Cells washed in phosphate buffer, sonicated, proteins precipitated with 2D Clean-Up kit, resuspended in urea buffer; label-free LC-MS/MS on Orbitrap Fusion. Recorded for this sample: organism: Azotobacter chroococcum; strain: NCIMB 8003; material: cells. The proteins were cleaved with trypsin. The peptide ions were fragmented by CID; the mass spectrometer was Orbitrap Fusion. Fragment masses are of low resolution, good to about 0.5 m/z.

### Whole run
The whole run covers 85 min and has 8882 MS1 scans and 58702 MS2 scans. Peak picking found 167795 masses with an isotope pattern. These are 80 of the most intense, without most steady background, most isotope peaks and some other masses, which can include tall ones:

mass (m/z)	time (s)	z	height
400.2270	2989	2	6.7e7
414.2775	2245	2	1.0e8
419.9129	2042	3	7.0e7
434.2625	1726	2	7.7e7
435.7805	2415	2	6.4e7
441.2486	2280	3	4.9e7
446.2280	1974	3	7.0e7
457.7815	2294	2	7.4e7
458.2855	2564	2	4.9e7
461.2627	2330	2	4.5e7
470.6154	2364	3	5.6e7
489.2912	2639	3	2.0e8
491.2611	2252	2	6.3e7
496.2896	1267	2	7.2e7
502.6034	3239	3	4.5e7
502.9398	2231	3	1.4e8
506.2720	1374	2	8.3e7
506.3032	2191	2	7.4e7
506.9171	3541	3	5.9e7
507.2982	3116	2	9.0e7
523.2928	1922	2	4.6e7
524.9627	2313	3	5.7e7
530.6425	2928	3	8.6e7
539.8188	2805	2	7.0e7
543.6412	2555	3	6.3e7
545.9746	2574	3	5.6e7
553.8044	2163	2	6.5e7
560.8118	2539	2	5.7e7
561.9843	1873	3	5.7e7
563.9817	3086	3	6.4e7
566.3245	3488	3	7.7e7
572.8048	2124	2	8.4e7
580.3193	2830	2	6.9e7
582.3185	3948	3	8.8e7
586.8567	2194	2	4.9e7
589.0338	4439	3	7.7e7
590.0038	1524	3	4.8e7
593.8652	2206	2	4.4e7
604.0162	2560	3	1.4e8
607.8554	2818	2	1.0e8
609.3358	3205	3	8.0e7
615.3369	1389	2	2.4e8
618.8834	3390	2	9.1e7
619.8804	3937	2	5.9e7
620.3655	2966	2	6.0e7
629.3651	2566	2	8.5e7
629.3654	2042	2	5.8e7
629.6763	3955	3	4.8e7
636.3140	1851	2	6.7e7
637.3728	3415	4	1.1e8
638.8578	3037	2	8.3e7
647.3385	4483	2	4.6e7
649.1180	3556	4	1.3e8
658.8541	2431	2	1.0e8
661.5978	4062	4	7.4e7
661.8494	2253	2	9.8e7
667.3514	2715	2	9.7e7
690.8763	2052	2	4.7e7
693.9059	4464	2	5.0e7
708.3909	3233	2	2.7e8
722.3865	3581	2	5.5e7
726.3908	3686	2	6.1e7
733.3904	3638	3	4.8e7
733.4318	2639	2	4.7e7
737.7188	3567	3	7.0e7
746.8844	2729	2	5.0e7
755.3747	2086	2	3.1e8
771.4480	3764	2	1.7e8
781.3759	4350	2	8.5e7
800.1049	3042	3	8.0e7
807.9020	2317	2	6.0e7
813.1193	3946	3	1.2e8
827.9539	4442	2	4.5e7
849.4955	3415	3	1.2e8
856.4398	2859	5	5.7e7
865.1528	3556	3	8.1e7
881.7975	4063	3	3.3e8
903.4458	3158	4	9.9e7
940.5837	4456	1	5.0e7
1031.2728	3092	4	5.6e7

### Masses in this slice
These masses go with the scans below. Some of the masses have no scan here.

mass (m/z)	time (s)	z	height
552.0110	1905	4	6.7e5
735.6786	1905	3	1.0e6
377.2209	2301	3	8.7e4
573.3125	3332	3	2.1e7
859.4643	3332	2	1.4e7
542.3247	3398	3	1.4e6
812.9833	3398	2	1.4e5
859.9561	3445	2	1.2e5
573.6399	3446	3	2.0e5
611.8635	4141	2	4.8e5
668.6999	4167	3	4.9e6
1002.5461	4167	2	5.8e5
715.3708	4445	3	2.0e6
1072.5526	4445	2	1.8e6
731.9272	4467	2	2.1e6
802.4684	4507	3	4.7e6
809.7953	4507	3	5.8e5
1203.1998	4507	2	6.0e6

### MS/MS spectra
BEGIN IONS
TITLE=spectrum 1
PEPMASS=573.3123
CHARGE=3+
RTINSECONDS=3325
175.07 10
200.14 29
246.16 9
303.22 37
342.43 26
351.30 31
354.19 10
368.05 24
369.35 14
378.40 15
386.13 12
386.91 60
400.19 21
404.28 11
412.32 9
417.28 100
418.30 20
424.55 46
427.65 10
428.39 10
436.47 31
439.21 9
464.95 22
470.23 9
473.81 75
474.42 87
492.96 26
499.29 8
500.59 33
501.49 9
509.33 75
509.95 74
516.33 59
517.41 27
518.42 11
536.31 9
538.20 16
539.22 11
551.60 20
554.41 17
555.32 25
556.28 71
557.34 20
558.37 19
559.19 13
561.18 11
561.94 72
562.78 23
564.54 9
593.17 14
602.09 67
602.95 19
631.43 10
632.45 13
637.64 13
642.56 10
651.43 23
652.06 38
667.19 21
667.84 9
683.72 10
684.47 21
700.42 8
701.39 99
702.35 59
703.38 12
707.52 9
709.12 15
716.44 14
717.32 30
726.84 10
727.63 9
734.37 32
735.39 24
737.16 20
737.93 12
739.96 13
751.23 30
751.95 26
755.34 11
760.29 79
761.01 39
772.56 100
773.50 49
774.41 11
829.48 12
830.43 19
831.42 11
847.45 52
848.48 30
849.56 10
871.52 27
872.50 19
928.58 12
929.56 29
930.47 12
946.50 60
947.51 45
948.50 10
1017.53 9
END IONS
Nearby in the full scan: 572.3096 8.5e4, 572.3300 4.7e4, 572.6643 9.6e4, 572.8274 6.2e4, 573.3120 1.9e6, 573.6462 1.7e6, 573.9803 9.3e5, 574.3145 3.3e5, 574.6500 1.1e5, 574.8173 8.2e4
Ion assignments: 175.07 [y1]; 200.14 [b2]; 246.16 [y2]; 303.22 [y3]; 351.30 [y7^2]; 386.13 [b4]; 386.91 [y8^2]; 400.19 [y4-NH3]; 417.28 [y4]; 418.30 [y4 M+1]; 424.55 [b8^2]; 436.47 [y9^2]; 473.81 [b9^2]; 492.96 [y10^2]; 499.29 [y5-NH3]; 509.33 [b10^2]; 516.33 [y5]; 517.41 [y5 M+1]; 555.32 [y6-H2O]; 602.09 [b12^2]; 631.43 [y12^2]; 651.43 [b13^2]; 701.39 [y7]; 702.35 [y7 M+1]; 716.44 [y14^2 or b7-H2O]; 717.32 [b7-NH3]; 734.37 [b7]; 737.16 [b15^2]; 760.29 [y15^2]; 772.56 [b16^2 or y8]; 829.48 [b8-H2O]; 847.45 [b8]; 848.48 [b8 M+1]; 871.52 [y9]; 872.50 [y9 M+1]; 946.50 [b9]; 947.51 [b9 M+1]; 1017.53 [b10]
Suggested sequence: AQSVANYLVAQGVNGAR
Certainty: 99%

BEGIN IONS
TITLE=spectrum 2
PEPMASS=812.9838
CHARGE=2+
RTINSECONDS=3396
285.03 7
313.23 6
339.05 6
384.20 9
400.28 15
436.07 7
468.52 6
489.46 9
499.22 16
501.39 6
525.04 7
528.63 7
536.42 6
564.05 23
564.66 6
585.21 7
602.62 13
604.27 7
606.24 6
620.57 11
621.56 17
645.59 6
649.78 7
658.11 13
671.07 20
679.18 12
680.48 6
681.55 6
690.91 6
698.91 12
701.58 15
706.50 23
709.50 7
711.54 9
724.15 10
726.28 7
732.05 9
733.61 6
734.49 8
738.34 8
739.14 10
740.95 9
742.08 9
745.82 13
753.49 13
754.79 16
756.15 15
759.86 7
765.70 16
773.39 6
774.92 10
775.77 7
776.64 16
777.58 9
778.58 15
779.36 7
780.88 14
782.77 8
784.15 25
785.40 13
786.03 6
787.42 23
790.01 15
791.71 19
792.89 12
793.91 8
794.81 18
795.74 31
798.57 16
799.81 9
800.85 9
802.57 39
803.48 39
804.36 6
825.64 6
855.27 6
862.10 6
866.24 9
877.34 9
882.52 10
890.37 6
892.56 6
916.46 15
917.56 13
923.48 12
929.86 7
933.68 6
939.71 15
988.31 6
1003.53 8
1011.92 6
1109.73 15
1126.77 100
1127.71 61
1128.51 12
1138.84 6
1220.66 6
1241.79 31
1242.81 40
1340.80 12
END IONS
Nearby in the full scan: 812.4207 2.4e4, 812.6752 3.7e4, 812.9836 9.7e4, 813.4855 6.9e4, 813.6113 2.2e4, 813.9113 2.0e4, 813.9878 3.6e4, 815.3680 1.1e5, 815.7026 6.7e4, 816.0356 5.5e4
Ion assignments: 384.20 [b5]; 489.46 [y4]; 499.22 [b6]; 564.05 [y10^2]; 621.56 [y11^2]; 671.07 [y12^2]; 701.58 [y6]; 706.50 [y13^2]; 709.50 [b8]; 802.57 [y7]; 916.46 [y8]; 1109.73 [y10-NH3]; 1126.77 [y10]; 1127.71 [y10 M+1]; 1241.79 [y11]; 1340.80 [y12]
Suggested sequence: AAAAVDPLNTVLSVKR
Certainty: 99%

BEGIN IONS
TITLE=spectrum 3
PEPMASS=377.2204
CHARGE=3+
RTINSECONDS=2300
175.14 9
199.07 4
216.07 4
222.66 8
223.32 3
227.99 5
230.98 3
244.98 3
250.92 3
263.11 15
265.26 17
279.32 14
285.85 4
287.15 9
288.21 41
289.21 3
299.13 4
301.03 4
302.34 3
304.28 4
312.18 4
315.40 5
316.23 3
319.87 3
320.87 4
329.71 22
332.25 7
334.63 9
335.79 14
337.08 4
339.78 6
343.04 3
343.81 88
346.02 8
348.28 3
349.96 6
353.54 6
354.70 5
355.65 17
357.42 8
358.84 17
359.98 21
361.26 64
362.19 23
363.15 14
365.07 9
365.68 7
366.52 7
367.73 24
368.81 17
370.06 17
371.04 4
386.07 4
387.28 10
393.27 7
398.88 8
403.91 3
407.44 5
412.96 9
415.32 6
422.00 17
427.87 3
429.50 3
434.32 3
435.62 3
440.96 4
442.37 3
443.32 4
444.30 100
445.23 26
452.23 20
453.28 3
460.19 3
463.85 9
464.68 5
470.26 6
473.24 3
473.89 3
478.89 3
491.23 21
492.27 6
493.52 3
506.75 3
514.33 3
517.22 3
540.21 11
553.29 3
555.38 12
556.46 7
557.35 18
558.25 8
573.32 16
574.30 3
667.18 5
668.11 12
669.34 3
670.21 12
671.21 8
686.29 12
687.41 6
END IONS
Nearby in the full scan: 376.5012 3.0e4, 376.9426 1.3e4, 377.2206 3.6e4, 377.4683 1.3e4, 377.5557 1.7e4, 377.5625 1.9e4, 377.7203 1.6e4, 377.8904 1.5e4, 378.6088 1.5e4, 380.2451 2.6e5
Ion assignments: 175.14 [y1]; 279.32 [b5^2]; 287.15 [y5^2]; 288.21 [y2]; 343.81 [b6^2 or y6^2]; 387.28 [y3]; 422.00 [b8^2]; 444.30 [y4]; 445.23 [y4 M+1]; 452.23 [y8^2]; 557.35 [b5]; 558.25 [b5 M+1]; 573.32 [y5]; 574.30 [y5 M+1]; 686.29 [b6 or y6]
Suggested sequence: ARTDLEGVLR
Certainty: 99%

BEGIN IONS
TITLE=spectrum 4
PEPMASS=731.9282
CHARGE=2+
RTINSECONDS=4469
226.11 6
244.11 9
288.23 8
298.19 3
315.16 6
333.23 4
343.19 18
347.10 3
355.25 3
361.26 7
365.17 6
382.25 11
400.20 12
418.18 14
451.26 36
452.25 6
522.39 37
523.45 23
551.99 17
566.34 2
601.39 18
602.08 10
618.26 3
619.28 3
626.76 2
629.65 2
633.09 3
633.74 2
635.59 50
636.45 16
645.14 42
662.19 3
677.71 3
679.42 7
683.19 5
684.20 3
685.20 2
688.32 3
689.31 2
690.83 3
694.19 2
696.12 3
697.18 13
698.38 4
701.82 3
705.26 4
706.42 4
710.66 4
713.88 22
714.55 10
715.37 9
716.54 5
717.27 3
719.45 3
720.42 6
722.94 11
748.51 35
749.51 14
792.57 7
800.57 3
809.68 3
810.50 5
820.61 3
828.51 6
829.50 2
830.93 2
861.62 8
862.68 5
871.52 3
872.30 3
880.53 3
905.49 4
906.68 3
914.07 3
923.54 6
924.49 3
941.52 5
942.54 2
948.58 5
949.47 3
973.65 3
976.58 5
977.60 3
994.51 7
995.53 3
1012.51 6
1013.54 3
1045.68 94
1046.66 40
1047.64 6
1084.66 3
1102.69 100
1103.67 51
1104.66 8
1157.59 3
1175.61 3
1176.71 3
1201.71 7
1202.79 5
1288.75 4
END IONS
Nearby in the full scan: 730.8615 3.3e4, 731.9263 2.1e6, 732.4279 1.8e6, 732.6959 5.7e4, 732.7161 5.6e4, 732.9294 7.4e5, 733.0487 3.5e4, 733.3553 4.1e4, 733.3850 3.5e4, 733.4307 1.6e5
Ion assignments: 244.11 [b3-H2O]; 288.23 [y2]; 333.23 [a4]; 343.19 [b4-H2O]; 361.26 [b4]; 400.20 [b5-H2O]; 418.18 [b5]; 451.26 [y3]; 452.25 [y3 M+1]; 522.39 [y4]; 551.99 [y10^2]; 601.39 [y11^2]; 635.59 [y5]; 636.45 [y5 M+1]; 645.14 [y12^2]; 722.94 [prec-H2O^2]; 748.51 [y6]; 749.51 [y6 M+1]; 810.50 [b9-H2O]; 828.51 [b9]; 829.50 [b9 M+1]; 861.62 [y7]; 862.68 [y7 M+1]; 923.54 [b10-H2O]; 924.49 [b10-H2O M+1]; 941.52 [b10]; 942.54 [b10 M+1]; 948.58 [y8]; 949.47 [y8 M+1]; 994.51 [b11-H2O]; 995.53 [b11-H2O M+1]; 1012.51 [b11]; 1013.54 [b11 M+1]; 1045.68 [y9]; 1046.66 [y9 M+1]; 1084.66 [y10-H2O]; 1102.69 [y10]; 1103.67 [y10 M+1]; 1157.59 [b12-H2O]; 1175.61 [b12]; 1176.71 [b12 M+1]; 1201.71 [y11]; 1202.79 [y11 M+1]
Suggested sequence: SSSVGPSLLLAYLR
Certainty: 99%

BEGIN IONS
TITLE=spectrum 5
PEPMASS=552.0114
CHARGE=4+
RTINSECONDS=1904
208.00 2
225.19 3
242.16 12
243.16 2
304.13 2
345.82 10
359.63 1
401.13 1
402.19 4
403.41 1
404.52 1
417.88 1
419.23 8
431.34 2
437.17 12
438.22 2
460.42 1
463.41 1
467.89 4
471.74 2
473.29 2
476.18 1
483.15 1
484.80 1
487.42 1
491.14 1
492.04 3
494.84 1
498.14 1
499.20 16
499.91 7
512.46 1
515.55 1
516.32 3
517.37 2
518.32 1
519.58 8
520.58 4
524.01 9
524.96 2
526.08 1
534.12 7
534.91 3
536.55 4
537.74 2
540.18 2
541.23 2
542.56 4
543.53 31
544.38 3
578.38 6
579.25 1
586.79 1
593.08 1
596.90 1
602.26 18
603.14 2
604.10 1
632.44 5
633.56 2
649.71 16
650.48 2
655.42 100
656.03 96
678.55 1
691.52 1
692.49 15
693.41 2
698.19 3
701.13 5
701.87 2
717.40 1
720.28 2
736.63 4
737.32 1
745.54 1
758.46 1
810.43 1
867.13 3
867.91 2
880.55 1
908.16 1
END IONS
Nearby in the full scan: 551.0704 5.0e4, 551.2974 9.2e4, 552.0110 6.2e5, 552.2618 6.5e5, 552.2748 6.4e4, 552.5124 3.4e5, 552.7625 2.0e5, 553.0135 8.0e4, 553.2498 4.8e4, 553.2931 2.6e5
Ion assignments: 225.19 [b2-NH3]; 242.16 [b2]; 345.82 [y6^2]; 402.19 [b3]; 602.26 [y17^3]; 632.44 [y12^2]; 655.42 [y18^3]; 736.63 [y14^2]; 867.13 [y16^2]
Suggested sequence: LQC(+57.02)ANFAHGVAAC(+57.02)DGSDKQR
Certainty: 99%

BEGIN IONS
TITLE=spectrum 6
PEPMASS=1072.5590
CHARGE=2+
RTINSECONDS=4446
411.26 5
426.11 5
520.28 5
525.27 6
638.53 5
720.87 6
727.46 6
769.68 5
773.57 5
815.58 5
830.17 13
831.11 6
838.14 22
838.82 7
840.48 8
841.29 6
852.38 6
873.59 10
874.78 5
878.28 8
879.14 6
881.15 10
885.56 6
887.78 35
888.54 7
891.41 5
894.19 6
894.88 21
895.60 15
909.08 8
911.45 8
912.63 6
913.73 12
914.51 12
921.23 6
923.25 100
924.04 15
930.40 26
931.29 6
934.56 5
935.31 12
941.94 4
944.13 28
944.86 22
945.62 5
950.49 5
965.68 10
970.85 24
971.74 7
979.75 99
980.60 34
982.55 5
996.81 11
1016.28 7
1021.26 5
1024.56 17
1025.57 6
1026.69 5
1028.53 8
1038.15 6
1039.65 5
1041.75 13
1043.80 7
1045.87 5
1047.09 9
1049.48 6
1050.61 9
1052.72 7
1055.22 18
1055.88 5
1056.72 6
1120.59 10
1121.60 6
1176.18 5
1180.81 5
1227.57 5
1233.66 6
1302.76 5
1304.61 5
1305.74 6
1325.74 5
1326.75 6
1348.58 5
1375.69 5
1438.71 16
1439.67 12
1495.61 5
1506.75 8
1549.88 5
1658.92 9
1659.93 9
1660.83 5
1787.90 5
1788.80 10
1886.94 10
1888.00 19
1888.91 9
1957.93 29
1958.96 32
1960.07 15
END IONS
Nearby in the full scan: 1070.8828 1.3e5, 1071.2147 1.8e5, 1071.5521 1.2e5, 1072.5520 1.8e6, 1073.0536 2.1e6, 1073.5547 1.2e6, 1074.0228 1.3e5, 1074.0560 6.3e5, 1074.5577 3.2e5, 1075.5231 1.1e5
Ion assignments: 411.26 [b4]; 830.17 [b15^2]; 840.48 [b8]; 911.45 [b9]; 923.25 [y17-H2O^2]; 944.13 [b17^2]; 979.75 [b18^2]; 1024.56 [b10]; 1025.57 [b10 M+1]; 1120.59 [y10]; 1121.60 [y10 M+1]; 1180.81 [b11]; 1233.66 [y11]; 1304.61 [y12]; 1375.69 [y13]; 1438.71 [b13]; 1439.67 [b13 M+1]; 1495.61 [b14]; 1506.75 [y14]; 1658.92 [b15]; 1659.93 [b15 M+1]; 1787.90 [b16]; 1886.94 [b17]; 1957.93 [b18]; 1958.96 [b18 M+1]
Suggested sequence: LPAEQVMAAIREEGYEVAPA
Certainty: 90%

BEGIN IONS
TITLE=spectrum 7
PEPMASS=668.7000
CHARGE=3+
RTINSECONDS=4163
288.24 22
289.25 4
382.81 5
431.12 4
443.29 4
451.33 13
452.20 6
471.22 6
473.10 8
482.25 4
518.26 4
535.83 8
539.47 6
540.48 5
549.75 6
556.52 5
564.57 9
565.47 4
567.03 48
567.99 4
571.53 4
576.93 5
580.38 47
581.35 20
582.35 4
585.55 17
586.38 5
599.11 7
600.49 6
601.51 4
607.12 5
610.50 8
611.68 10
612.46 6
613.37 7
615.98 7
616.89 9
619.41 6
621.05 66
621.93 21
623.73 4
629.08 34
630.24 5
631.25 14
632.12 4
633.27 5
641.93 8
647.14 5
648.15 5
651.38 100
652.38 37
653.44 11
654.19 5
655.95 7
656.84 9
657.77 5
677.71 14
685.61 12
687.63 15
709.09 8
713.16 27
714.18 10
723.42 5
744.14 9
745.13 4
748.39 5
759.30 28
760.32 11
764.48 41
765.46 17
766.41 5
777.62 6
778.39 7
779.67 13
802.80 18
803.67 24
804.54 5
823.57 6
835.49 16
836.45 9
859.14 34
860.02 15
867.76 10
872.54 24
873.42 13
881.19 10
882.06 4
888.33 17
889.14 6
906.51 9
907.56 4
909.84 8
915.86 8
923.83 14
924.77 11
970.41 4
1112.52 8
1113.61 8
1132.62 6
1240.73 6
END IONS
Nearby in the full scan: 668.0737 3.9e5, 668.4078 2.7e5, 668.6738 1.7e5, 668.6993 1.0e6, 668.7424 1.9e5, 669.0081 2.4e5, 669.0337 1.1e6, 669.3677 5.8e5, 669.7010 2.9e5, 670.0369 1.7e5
Ion assignments: 288.24 [y2]; 451.33 [y3]; 567.03 [y10^2]; 580.38 [y4]; 581.35 [y4 M+1]; 585.55 [b12^2]; 613.37 [b7-H2O]; 621.05 [b13^2]; 631.25 [b7]; 632.12 [b7 M+1]; 651.38 [y5]; 652.38 [y5 M+1]; 677.71 [b14^2]; 687.63 [y12^2]; 713.16 [b15^2]; 744.14 [y13^2]; 759.30 [b8]; 760.32 [b8 M+1]; 764.48 [y6]; 765.46 [y6 M+1]; 777.62 [b16^2]; 779.67 [y14^2]; 835.49 [y7]; 836.45 [y7 M+1]; 859.14 [b17^2]; 872.54 [b9]; 873.42 [b9 M+1]; 888.33 [y16^2]; 906.51 [y8]; 907.56 [y8 M+1]; 915.86 [b18^2]; 923.83 [y17^2]; 1132.62 [y10]; 1240.73 [b13]
Suggested sequence: SAAGC(+57.02)AIKLPEAAIAEYLR
Certainty: 99%

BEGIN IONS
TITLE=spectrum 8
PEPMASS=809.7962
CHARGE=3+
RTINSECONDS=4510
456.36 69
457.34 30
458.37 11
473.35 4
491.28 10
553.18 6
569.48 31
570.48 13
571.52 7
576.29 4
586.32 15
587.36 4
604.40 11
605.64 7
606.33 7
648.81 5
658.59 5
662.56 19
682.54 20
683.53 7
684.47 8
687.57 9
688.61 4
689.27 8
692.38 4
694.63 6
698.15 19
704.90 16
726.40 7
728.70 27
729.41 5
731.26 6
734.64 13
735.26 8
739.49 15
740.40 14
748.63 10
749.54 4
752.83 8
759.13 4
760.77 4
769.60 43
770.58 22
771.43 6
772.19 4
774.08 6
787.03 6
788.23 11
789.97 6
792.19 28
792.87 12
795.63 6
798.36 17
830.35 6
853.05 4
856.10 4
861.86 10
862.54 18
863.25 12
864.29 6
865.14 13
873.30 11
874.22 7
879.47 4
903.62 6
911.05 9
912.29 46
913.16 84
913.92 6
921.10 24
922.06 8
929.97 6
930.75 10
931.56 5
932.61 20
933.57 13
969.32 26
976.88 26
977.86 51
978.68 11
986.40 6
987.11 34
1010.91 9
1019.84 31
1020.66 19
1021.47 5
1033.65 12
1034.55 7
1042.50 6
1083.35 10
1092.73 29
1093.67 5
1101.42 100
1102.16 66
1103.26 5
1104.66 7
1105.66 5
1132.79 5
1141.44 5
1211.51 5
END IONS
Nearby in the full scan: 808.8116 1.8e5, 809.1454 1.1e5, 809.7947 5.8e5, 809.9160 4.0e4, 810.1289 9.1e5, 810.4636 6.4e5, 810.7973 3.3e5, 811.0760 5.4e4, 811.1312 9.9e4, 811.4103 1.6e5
Ion assignments: 456.36 [y4]; 473.35 [b4-H2O]; 491.28 [b4]; 569.48 [y5]; 570.48 [y5 M+1]; 604.40 [b5]; 662.56 [b12^2]; 682.54 [y6]; 683.53 [y6 M+1]; 698.15 [b13^2]; 739.49 [b14-H2O^2]; 748.63 [b14^2]; 769.60 [y7]; 770.58 [y7 M+1]; 912.29 [y17^2]; 921.10 [b17-H2O^2]; 932.61 [y8]; 933.57 [y8 M+1]; 969.32 [y18^2]; 977.86 [b18-H2O^2]; 1019.84 [y19^2]; 1033.65 [y9]; 1034.55 [y9 M+1]; 1042.50 [b9]; 1101.42 [y20^2]; 1104.66 [y10]; 1105.66 [y10 M+1]
Suggested sequence: IIYTLTDEAPALATYSLLPIVK and a sodium ion in place of a proton (+21.982 Da), position not fixed by the fragments
Certainty: 90%

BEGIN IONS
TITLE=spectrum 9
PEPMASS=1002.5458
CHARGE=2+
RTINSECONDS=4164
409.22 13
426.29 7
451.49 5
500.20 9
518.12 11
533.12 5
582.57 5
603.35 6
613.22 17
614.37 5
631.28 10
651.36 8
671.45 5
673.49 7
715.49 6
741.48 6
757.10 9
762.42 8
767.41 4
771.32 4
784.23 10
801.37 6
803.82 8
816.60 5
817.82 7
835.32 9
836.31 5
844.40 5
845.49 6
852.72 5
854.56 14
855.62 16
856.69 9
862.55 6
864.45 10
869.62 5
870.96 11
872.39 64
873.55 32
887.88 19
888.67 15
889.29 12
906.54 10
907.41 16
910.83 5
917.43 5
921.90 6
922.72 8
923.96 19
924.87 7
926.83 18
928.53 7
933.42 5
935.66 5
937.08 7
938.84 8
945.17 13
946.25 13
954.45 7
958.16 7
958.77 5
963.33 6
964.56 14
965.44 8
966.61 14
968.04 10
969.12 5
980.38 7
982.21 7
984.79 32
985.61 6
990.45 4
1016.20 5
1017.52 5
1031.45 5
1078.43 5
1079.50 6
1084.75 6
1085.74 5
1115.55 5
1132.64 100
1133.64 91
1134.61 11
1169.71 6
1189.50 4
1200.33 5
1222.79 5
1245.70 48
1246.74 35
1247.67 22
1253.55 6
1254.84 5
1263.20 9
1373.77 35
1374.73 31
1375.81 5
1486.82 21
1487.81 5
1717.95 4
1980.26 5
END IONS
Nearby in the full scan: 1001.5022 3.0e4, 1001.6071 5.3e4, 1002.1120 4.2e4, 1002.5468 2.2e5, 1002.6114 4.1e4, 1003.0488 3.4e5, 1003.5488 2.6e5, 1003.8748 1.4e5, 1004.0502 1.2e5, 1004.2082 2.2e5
The same neutral mass as scan 7, in a different charge state and at about the same time. Recurring here: scan 7's b7, b9, y5, y7, y8, y10, y16^2 and y17^2.
Ion assignments: 500.20 [b6-H2O]; 518.12 [b6]; 603.35 [a7]; 613.22 [b7-H2O]; 614.37 [b7-H2O M+1]; 631.28 [b7]; 651.36 [y5]; 741.48 [b8-H2O]; 835.32 [y7]; 836.31 [y7 M+1]; 854.56 [b9-H2O]; 872.39 [b9]; 873.55 [b9 M+1]; 887.88 [y16^2]; 906.54 [y8]; 923.96 [y17^2]; 1017.52 [y9-H2O]; 1115.55 [y10-NH3]; 1132.64 [y10]; 1133.64 [y10 M+1]; 1169.71 [b12]; 1245.70 [y11]; 1246.74 [y11 M+1]; 1373.77 [y12]; 1374.73 [y12 M+1]; 1486.82 [y13]; 1487.81 [y13 M+1]; 1717.95 [y15]
Suggested sequence: SAAGC(+57.02)AIKLPEAAIAEYLR
Certainty: 99%

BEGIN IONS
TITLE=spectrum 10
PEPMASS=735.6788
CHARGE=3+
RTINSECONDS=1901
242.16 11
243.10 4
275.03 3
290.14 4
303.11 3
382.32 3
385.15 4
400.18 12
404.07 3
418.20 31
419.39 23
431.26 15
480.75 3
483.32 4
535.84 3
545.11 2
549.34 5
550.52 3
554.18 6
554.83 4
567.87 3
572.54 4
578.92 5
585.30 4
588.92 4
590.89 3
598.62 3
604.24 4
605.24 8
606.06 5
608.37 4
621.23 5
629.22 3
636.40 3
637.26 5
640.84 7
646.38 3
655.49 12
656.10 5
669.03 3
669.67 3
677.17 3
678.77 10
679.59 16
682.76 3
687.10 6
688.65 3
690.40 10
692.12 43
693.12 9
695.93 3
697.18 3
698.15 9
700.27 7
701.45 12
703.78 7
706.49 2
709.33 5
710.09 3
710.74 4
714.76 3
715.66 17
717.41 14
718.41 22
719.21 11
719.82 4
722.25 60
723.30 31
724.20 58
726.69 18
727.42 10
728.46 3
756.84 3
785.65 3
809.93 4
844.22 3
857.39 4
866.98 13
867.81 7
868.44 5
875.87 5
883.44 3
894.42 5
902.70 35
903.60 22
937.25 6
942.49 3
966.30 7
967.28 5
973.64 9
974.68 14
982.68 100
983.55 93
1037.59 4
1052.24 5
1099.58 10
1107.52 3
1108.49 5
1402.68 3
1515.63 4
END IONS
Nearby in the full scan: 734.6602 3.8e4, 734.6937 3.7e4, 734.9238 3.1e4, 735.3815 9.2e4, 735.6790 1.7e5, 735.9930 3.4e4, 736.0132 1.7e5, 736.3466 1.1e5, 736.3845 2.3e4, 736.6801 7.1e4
Same neutral mass as scan 5, at another charge and at about the same time. The peaks in common include that scan's b2, y16^2 and y18^3.
Ion assignments: 242.16 [b2]; 303.11 [y2]; 385.15 [b3-NH3]; 431.26 [y3]; 585.30 [b11^2]; 655.49 [y18^3]; 690.40 [y6]; 698.15 [y19^3]; 717.41 [b6-NH3]; 727.42 [y14-H2O^2]; 809.93 [y15^2]; 866.98 [y16^2]; 902.70 [y17^2]; 942.49 [b8]; 973.64 [y18-H2O^2]; 982.68 [y18^2]; 1107.52 [y10]; 1515.63 [b14]
Suggested sequence: LQC(+57.02)ANFAHGVAAC(+57.02)DGSDKQR
Certainty: 99%

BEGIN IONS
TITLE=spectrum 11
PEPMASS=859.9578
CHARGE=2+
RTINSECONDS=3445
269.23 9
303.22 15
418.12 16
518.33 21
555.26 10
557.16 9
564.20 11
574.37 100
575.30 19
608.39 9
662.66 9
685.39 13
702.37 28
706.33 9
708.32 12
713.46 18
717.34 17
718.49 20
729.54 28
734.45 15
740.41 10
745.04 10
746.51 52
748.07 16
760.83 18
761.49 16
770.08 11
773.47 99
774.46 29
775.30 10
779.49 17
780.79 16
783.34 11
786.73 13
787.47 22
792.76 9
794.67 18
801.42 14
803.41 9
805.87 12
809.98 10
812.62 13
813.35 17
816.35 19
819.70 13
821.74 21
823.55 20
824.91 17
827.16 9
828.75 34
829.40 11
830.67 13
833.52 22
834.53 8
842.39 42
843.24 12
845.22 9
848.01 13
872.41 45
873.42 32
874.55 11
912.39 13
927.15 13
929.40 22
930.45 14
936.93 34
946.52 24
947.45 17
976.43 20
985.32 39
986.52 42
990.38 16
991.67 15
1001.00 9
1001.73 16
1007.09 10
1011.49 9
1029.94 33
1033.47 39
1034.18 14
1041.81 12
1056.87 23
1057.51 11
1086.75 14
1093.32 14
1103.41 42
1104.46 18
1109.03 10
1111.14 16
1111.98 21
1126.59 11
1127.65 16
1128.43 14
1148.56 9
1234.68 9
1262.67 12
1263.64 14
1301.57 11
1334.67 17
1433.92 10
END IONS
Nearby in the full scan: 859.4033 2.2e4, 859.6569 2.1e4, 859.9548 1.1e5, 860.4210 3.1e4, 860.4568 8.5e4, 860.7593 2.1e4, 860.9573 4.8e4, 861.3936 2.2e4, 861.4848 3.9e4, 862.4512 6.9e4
Relative to scan 1, the neutral mass is about 0.99 Da heavier. The peaks in common include that scan's b7, b9 and y3.
Ion assignments: 269.23 [b3-H2O]; 303.22 [y3]; 418.12 [y4]; 574.37 [y6]; 575.30 [y6 M+1]; 702.37 [y7]; 706.33 [a7]; 717.34 [b7-NH3]; 734.45 [b7]; 773.47 [y8]; 774.46 [y8 M+1]; 829.40 [b8-H2O]; 872.41 [y9]; 873.42 [y9 M+1]; 929.40 [b9-NH3]; 930.45 [b9-NH3 M+1]; 946.52 [b9]; 947.45 [b9 M+1]; 985.32 [y10]; 1127.65 [b11-H2O]; 1148.56 [y11]; 1262.67 [y12]; 1301.57 [b13]
Suggested sequence: AQSVANYLVAQGVN(+0.98)GAR
Certainty: 95%

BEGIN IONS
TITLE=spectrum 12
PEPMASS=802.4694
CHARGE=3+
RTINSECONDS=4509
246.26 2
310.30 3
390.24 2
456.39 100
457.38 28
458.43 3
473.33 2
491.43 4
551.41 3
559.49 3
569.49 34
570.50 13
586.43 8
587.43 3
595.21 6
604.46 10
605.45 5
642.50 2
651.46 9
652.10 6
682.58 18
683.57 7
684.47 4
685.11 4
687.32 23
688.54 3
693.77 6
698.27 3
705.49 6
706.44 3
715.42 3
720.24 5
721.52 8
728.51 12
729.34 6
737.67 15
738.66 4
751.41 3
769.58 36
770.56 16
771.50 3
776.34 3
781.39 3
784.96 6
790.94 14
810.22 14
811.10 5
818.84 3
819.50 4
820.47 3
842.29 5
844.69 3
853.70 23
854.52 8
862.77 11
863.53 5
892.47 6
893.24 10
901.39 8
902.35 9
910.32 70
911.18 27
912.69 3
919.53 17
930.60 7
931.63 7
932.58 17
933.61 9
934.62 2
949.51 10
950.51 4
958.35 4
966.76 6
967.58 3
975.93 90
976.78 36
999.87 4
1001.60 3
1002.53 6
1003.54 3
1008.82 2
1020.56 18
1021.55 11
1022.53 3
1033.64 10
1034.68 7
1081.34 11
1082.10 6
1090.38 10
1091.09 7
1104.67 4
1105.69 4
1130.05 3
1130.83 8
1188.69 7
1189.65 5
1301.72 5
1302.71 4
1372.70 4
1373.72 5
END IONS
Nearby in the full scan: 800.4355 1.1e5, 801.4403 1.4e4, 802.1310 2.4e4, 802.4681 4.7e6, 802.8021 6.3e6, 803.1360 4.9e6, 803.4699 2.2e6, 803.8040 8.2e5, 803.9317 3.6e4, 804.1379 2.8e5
Relative to scan 8, the neutral mass is about 21.98 Da lighter. Recurring here: that scan's b5, y4, y5, y6, y7, y8, y9 and y10. Moved by the same mass, divided by the ion's charge: that scan's b9 to 1020.56, b12^2 to 651.46, b14^2 to 737.67, y19^2 to 1008.82, y20^2 to 1090.38.
Ion assignments: 246.26 [y2]; 390.24 [b3]; 456.39 [y4]; 457.38 [y4 M+1]; 473.33 [b4-H2O]; 491.43 [b4]; 551.41 [y5-H2O]; 569.49 [y5]; 570.50 [y5 M+1]; 604.46 [b5]; 605.45 [b5 M+1]; 651.46 [b12^2]; 682.58 [y6]; 683.57 [y6 M+1]; 687.32 [b13^2 or b6-H2O]; 705.49 [b6]; 706.44 [b6 M+1]; 728.51 [b14-H2O^2]; 737.67 [b14^2]; 769.58 [y7]; 770.56 [y7 M+1]; 810.22 [b15-H2O^2]; 853.70 [b16-H2O^2]; 862.77 [b16^2]; 910.32 [b17-H2O^2]; 932.58 [y8]; 933.61 [y8 M+1]; 949.51 [b8]; 950.51 [b8 M+1]; 975.93 [b18^2]; 1002.53 [b9-H2O]; 1003.54 [b9-H2O M+1]; 1008.82 [y19^2]; 1020.56 [b9]; 1021.55 [b9 M+1]; 1033.64 [y9]; 1034.68 [y9 M+1]; 1090.38 [y20^2]; 1104.67 [y10]; 1105.69 [y10 M+1]; 1188.69 [b11]; 1189.65 [b11 M+1]; 1301.72 [b12]; 1302.71 [b12 M+1]; 1372.70 [b13]; 1373.72 [b13 M+1]
Suggested sequence: IIYTLTDEAPALATYSLLPIVK
Certainty: 99%

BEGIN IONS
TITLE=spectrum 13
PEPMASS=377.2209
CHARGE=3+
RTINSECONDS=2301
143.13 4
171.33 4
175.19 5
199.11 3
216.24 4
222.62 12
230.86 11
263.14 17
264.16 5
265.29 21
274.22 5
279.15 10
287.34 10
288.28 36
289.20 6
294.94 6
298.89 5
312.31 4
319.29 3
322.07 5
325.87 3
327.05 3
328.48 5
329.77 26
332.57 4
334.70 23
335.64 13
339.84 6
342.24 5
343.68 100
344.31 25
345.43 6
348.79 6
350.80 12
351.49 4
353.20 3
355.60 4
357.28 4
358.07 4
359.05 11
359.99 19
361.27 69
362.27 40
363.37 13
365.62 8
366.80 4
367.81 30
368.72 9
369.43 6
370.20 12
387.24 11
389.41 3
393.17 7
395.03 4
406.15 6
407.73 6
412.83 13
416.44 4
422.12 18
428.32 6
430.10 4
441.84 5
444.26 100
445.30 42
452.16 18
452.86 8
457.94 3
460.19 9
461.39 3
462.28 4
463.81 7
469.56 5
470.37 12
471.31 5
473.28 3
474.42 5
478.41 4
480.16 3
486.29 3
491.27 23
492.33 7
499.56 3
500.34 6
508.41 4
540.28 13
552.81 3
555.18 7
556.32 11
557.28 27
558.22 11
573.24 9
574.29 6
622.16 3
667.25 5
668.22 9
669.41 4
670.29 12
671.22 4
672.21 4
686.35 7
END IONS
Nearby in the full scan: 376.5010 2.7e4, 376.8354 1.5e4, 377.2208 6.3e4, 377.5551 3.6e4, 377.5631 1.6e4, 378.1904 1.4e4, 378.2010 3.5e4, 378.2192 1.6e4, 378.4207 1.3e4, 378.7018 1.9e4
Same precursor as scan 3 and at about the same time. The peaks in common include scan 3's b5, b5^2, b8^2, y1, y2, y3, y5 and y5^2.
Ion assignments: 175.19 [y1]; 222.62 [b4^2 or y4^2]; 279.15 [b5^2]; 287.34 [y5^2]; 288.28 [y2]; 334.70 [b6-H2O^2 or y6-H2O^2]; 343.68 [y6^2 or b6^2]; 387.24 [y3]; 412.83 [b8-H2O^2]; 422.12 [b8^2]; 444.26 [y4 or b4]; 557.28 [b5]; 558.22 [b5 M+1]; 573.24 [y5]
Suggested sequence: ARTDLEGVLR
Certainty: 99%

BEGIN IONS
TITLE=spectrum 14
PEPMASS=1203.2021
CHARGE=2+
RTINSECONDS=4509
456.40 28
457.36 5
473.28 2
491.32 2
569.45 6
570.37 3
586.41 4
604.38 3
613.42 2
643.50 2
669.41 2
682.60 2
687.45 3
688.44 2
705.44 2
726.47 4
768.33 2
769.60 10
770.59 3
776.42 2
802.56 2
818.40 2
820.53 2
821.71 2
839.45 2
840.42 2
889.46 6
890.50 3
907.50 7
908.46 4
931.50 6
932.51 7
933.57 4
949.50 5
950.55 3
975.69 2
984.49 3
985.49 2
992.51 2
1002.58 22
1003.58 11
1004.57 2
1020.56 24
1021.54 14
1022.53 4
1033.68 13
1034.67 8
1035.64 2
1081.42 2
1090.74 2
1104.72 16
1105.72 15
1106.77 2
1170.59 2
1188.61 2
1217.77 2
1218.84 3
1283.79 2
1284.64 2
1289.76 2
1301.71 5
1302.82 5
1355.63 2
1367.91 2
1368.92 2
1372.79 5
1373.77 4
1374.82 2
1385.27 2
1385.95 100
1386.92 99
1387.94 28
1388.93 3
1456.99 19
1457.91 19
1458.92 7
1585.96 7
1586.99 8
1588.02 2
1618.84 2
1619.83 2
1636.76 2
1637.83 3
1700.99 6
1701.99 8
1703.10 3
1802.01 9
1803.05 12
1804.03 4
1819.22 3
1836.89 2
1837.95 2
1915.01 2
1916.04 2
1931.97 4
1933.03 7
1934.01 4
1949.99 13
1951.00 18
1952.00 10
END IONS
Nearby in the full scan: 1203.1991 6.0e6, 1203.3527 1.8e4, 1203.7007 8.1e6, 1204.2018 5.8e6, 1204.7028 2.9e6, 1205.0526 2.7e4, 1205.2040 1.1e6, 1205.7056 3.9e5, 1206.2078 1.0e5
The same neutral mass as scan 12, at another charge and at about the same time. Recurring here: that scan's b12, b13, y4, y5, y6, y7, y9 and y10.
Ion assignments: 456.40 [y4]; 457.36 [y4 M+1]; 473.28 [b4-H2O]; 491.32 [b4]; 569.45 [y5]; 570.37 [y5 M+1]; 586.41 [b5-H2O]; 604.38 [b5]; 682.60 [y6]; 687.45 [b6-H2O]; 705.44 [b6]; 769.60 [y7]; 770.59 [y7 M+1]; 820.53 [b7]; 931.50 [b8-H2O]; 949.50 [b8]; 950.55 [b8 M+1]; 1002.58 [b9-H2O]; 1003.58 [b9-H2O M+1]; 1020.56 [b9]; 1021.54 [b9 M+1]; 1033.68 [y9]; 1034.67 [y9 M+1]; 1104.72 [y10]; 1217.77 [y11]; 1283.79 [b12-H2O]; 1284.64 [b12-H2O M+1]; 1301.71 [b12]; 1302.82 [b12 M+1]; 1367.91 [y13-H2O]; 1372.79 [b13]; 1373.77 [b13 M+1]; 1385.95 [y13]; 1386.92 [y13 M+1]; 1456.99 [y14]; 1457.91 [y14 M+1]; 1585.96 [y15]; 1586.99 [y15 M+1]; 1618.84 [b15-H2O]; 1619.83 [b15-H2O M+1]; 1636.76 [b15]; 1700.99 [y16]; 1701.99 [y16 M+1]; 1802.01 [y17]; 1803.05 [y17 M+1]; 1949.99 [b18]; 1951.00 [b18 M+1]
Suggested sequence: IIYTLTDEAPALATYSLLPIVK
Certainty: 99%

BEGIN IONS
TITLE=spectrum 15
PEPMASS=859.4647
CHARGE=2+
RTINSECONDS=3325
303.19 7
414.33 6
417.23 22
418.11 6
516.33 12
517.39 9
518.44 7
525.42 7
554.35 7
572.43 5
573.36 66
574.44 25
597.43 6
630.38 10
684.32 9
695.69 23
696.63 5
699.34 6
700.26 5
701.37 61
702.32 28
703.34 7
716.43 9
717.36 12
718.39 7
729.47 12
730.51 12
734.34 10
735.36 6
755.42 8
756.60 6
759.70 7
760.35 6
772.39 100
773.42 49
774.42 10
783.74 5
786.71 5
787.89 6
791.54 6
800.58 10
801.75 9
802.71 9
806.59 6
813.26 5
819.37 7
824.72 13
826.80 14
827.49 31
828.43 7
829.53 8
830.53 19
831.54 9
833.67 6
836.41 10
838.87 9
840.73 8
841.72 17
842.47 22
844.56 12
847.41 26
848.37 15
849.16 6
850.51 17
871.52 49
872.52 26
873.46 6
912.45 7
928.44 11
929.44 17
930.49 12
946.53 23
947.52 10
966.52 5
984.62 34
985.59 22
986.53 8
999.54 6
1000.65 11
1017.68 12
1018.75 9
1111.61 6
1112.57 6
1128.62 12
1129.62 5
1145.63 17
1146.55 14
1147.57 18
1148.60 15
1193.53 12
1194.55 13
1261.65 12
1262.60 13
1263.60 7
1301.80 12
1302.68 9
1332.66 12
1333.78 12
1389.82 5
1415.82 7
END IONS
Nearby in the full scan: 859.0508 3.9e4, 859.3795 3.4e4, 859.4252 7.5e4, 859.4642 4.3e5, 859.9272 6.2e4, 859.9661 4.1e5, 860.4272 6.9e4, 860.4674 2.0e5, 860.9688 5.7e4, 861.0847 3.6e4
Same neutral mass as scan 1, at another charge and at about the same time. Shared peaks include scan 1's b8, b9, b10, y3, y4, y5, y7 and y9.
Ion assignments: 303.19 [y3]; 417.23 [y4]; 418.11 [y4 M+1]; 516.33 [y5]; 554.35 [b6-NH3]; 573.36 [y6]; 684.32 [y7-NH3]; 701.37 [y7]; 702.32 [y7 M+1]; 716.43 [b7-H2O or y14^2]; 717.36 [b7-NH3]; 718.39 [b7-NH3 M+1]; 734.34 [b7]; 735.36 [b7 M+1]; 755.42 [y8-NH3]; 772.39 [y8]; 773.42 [y8 M+1]; 829.53 [b8-H2O]; 847.41 [b8]; 848.37 [b8 M+1]; 850.51 [prec-H2O^2]; 871.52 [y9]; 872.52 [y9 M+1]; 928.44 [b9-H2O]; 929.44 [b9-NH3]; 930.49 [b9-NH3 M+1]; 946.53 [b9]; 947.52 [b9 M+1]; 966.52 [y10-H2O]; 984.62 [y10]; 985.59 [y10 M+1]; 999.54 [b10-H2O]; 1017.68 [b10]; 1018.75 [b10 M+1]; 1128.62 [b11-NH3]; 1145.63 [b11]; 1146.55 [b11 M+1]; 1147.57 [y11]; 1148.60 [y11 M+1]; 1261.65 [y12]; 1301.80 [b13]; 1302.68 [b13 M+1]; 1332.66 [y13]; 1333.78 [y13 M+1]; 1415.82 [b14]
Suggested sequence: AQSVANYLVAQGVNGAR
Certainty: 99%

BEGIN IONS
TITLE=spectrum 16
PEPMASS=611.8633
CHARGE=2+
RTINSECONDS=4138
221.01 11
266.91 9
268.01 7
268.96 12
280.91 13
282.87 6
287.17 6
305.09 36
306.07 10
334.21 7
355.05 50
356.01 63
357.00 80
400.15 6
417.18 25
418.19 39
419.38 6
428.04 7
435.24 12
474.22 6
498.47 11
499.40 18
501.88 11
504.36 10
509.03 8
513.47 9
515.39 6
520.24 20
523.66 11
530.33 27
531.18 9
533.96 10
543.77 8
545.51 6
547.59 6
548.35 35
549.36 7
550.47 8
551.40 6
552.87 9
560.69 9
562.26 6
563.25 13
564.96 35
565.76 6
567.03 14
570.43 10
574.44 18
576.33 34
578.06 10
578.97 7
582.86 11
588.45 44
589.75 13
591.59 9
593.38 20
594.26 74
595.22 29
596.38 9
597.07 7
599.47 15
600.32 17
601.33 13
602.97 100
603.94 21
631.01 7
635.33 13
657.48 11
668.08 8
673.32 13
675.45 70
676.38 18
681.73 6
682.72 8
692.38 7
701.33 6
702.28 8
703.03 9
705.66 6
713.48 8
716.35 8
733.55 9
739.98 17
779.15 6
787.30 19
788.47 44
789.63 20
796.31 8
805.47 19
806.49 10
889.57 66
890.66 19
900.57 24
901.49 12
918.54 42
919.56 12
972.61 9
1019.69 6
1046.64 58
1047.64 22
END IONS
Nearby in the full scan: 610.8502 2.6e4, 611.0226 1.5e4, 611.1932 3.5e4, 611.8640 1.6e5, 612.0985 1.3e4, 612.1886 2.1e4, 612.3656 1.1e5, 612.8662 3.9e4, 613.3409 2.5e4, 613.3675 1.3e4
Ion assignments: 221.01 [b2]; 287.17 [y3-H2O]; 305.09 [y3]; 334.21 [b3]; 417.18 [b4-H2O]; 418.19 [y4]; 419.38 [y4 M+1]; 435.24 [b4]; 501.88 [y10^2]; 520.24 [a5]; 530.33 [b5-H2O]; 531.18 [b5-H2O M+1]; 548.35 [b5]; 549.36 [b5 M+1]; 588.45 [y6]; 602.97 [prec-H2O^2]; 635.33 [b6]; 675.45 [y7]; 676.38 [y7 M+1]; 692.38 [b7]; 788.47 [y8]; 789.63 [y8 M+1]; 805.47 [b8]; 806.49 [b8 M+1]; 889.57 [y9]; 890.66 [y9 M+1]; 900.57 [b9-H2O]; 901.49 [b9-H2O M+1]; 918.54 [b9]; 919.56 [b9 M+1]; 1046.64 [b10]; 1047.64 [b10 M+1]
Suggested sequence: YGITLSGILKTG
Certainty: 99%

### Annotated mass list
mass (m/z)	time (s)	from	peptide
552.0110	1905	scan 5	LQC(+57.02)ANFAHGVAAC(+57.02)DGSDKQR
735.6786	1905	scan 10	LQC(+57.02)ANFAHGVAAC(+57.02)DGSDKQR
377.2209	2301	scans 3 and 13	ARTDLEGVLR
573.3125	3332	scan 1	AQSVANYLVAQGVNGAR
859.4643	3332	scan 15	AQSVANYLVAQGVNGAR
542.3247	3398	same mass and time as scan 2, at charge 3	AAAAVDPLNTVLSVKR
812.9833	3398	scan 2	AAAAVDPLNTVLSVKR
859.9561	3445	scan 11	AQSVANYLVAQGVN(+0.98)GAR
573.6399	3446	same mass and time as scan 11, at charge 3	AQSVANYLVAQGVN(+0.98)GAR
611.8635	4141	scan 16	YGITLSGILKTG
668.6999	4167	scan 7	SAAGC(+57.02)AIKLPEAAIAEYLR
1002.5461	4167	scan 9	SAAGC(+57.02)AIKLPEAAIAEYLR
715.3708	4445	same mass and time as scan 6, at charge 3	LPAEQVMAAIREEGYEVAPA
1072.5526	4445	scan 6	LPAEQVMAAIREEGYEVAPA
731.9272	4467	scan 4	SSSVGPSLLLAYLR
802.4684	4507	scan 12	IIYTLTDEAPALATYSLLPIVK
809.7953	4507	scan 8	IIYTLTDEAPALATYSLLPIVK with a sodium ion in place of a proton (+21.982 Da); the site is not settled
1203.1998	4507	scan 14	IIYTLTDEAPALATYSLLPIVK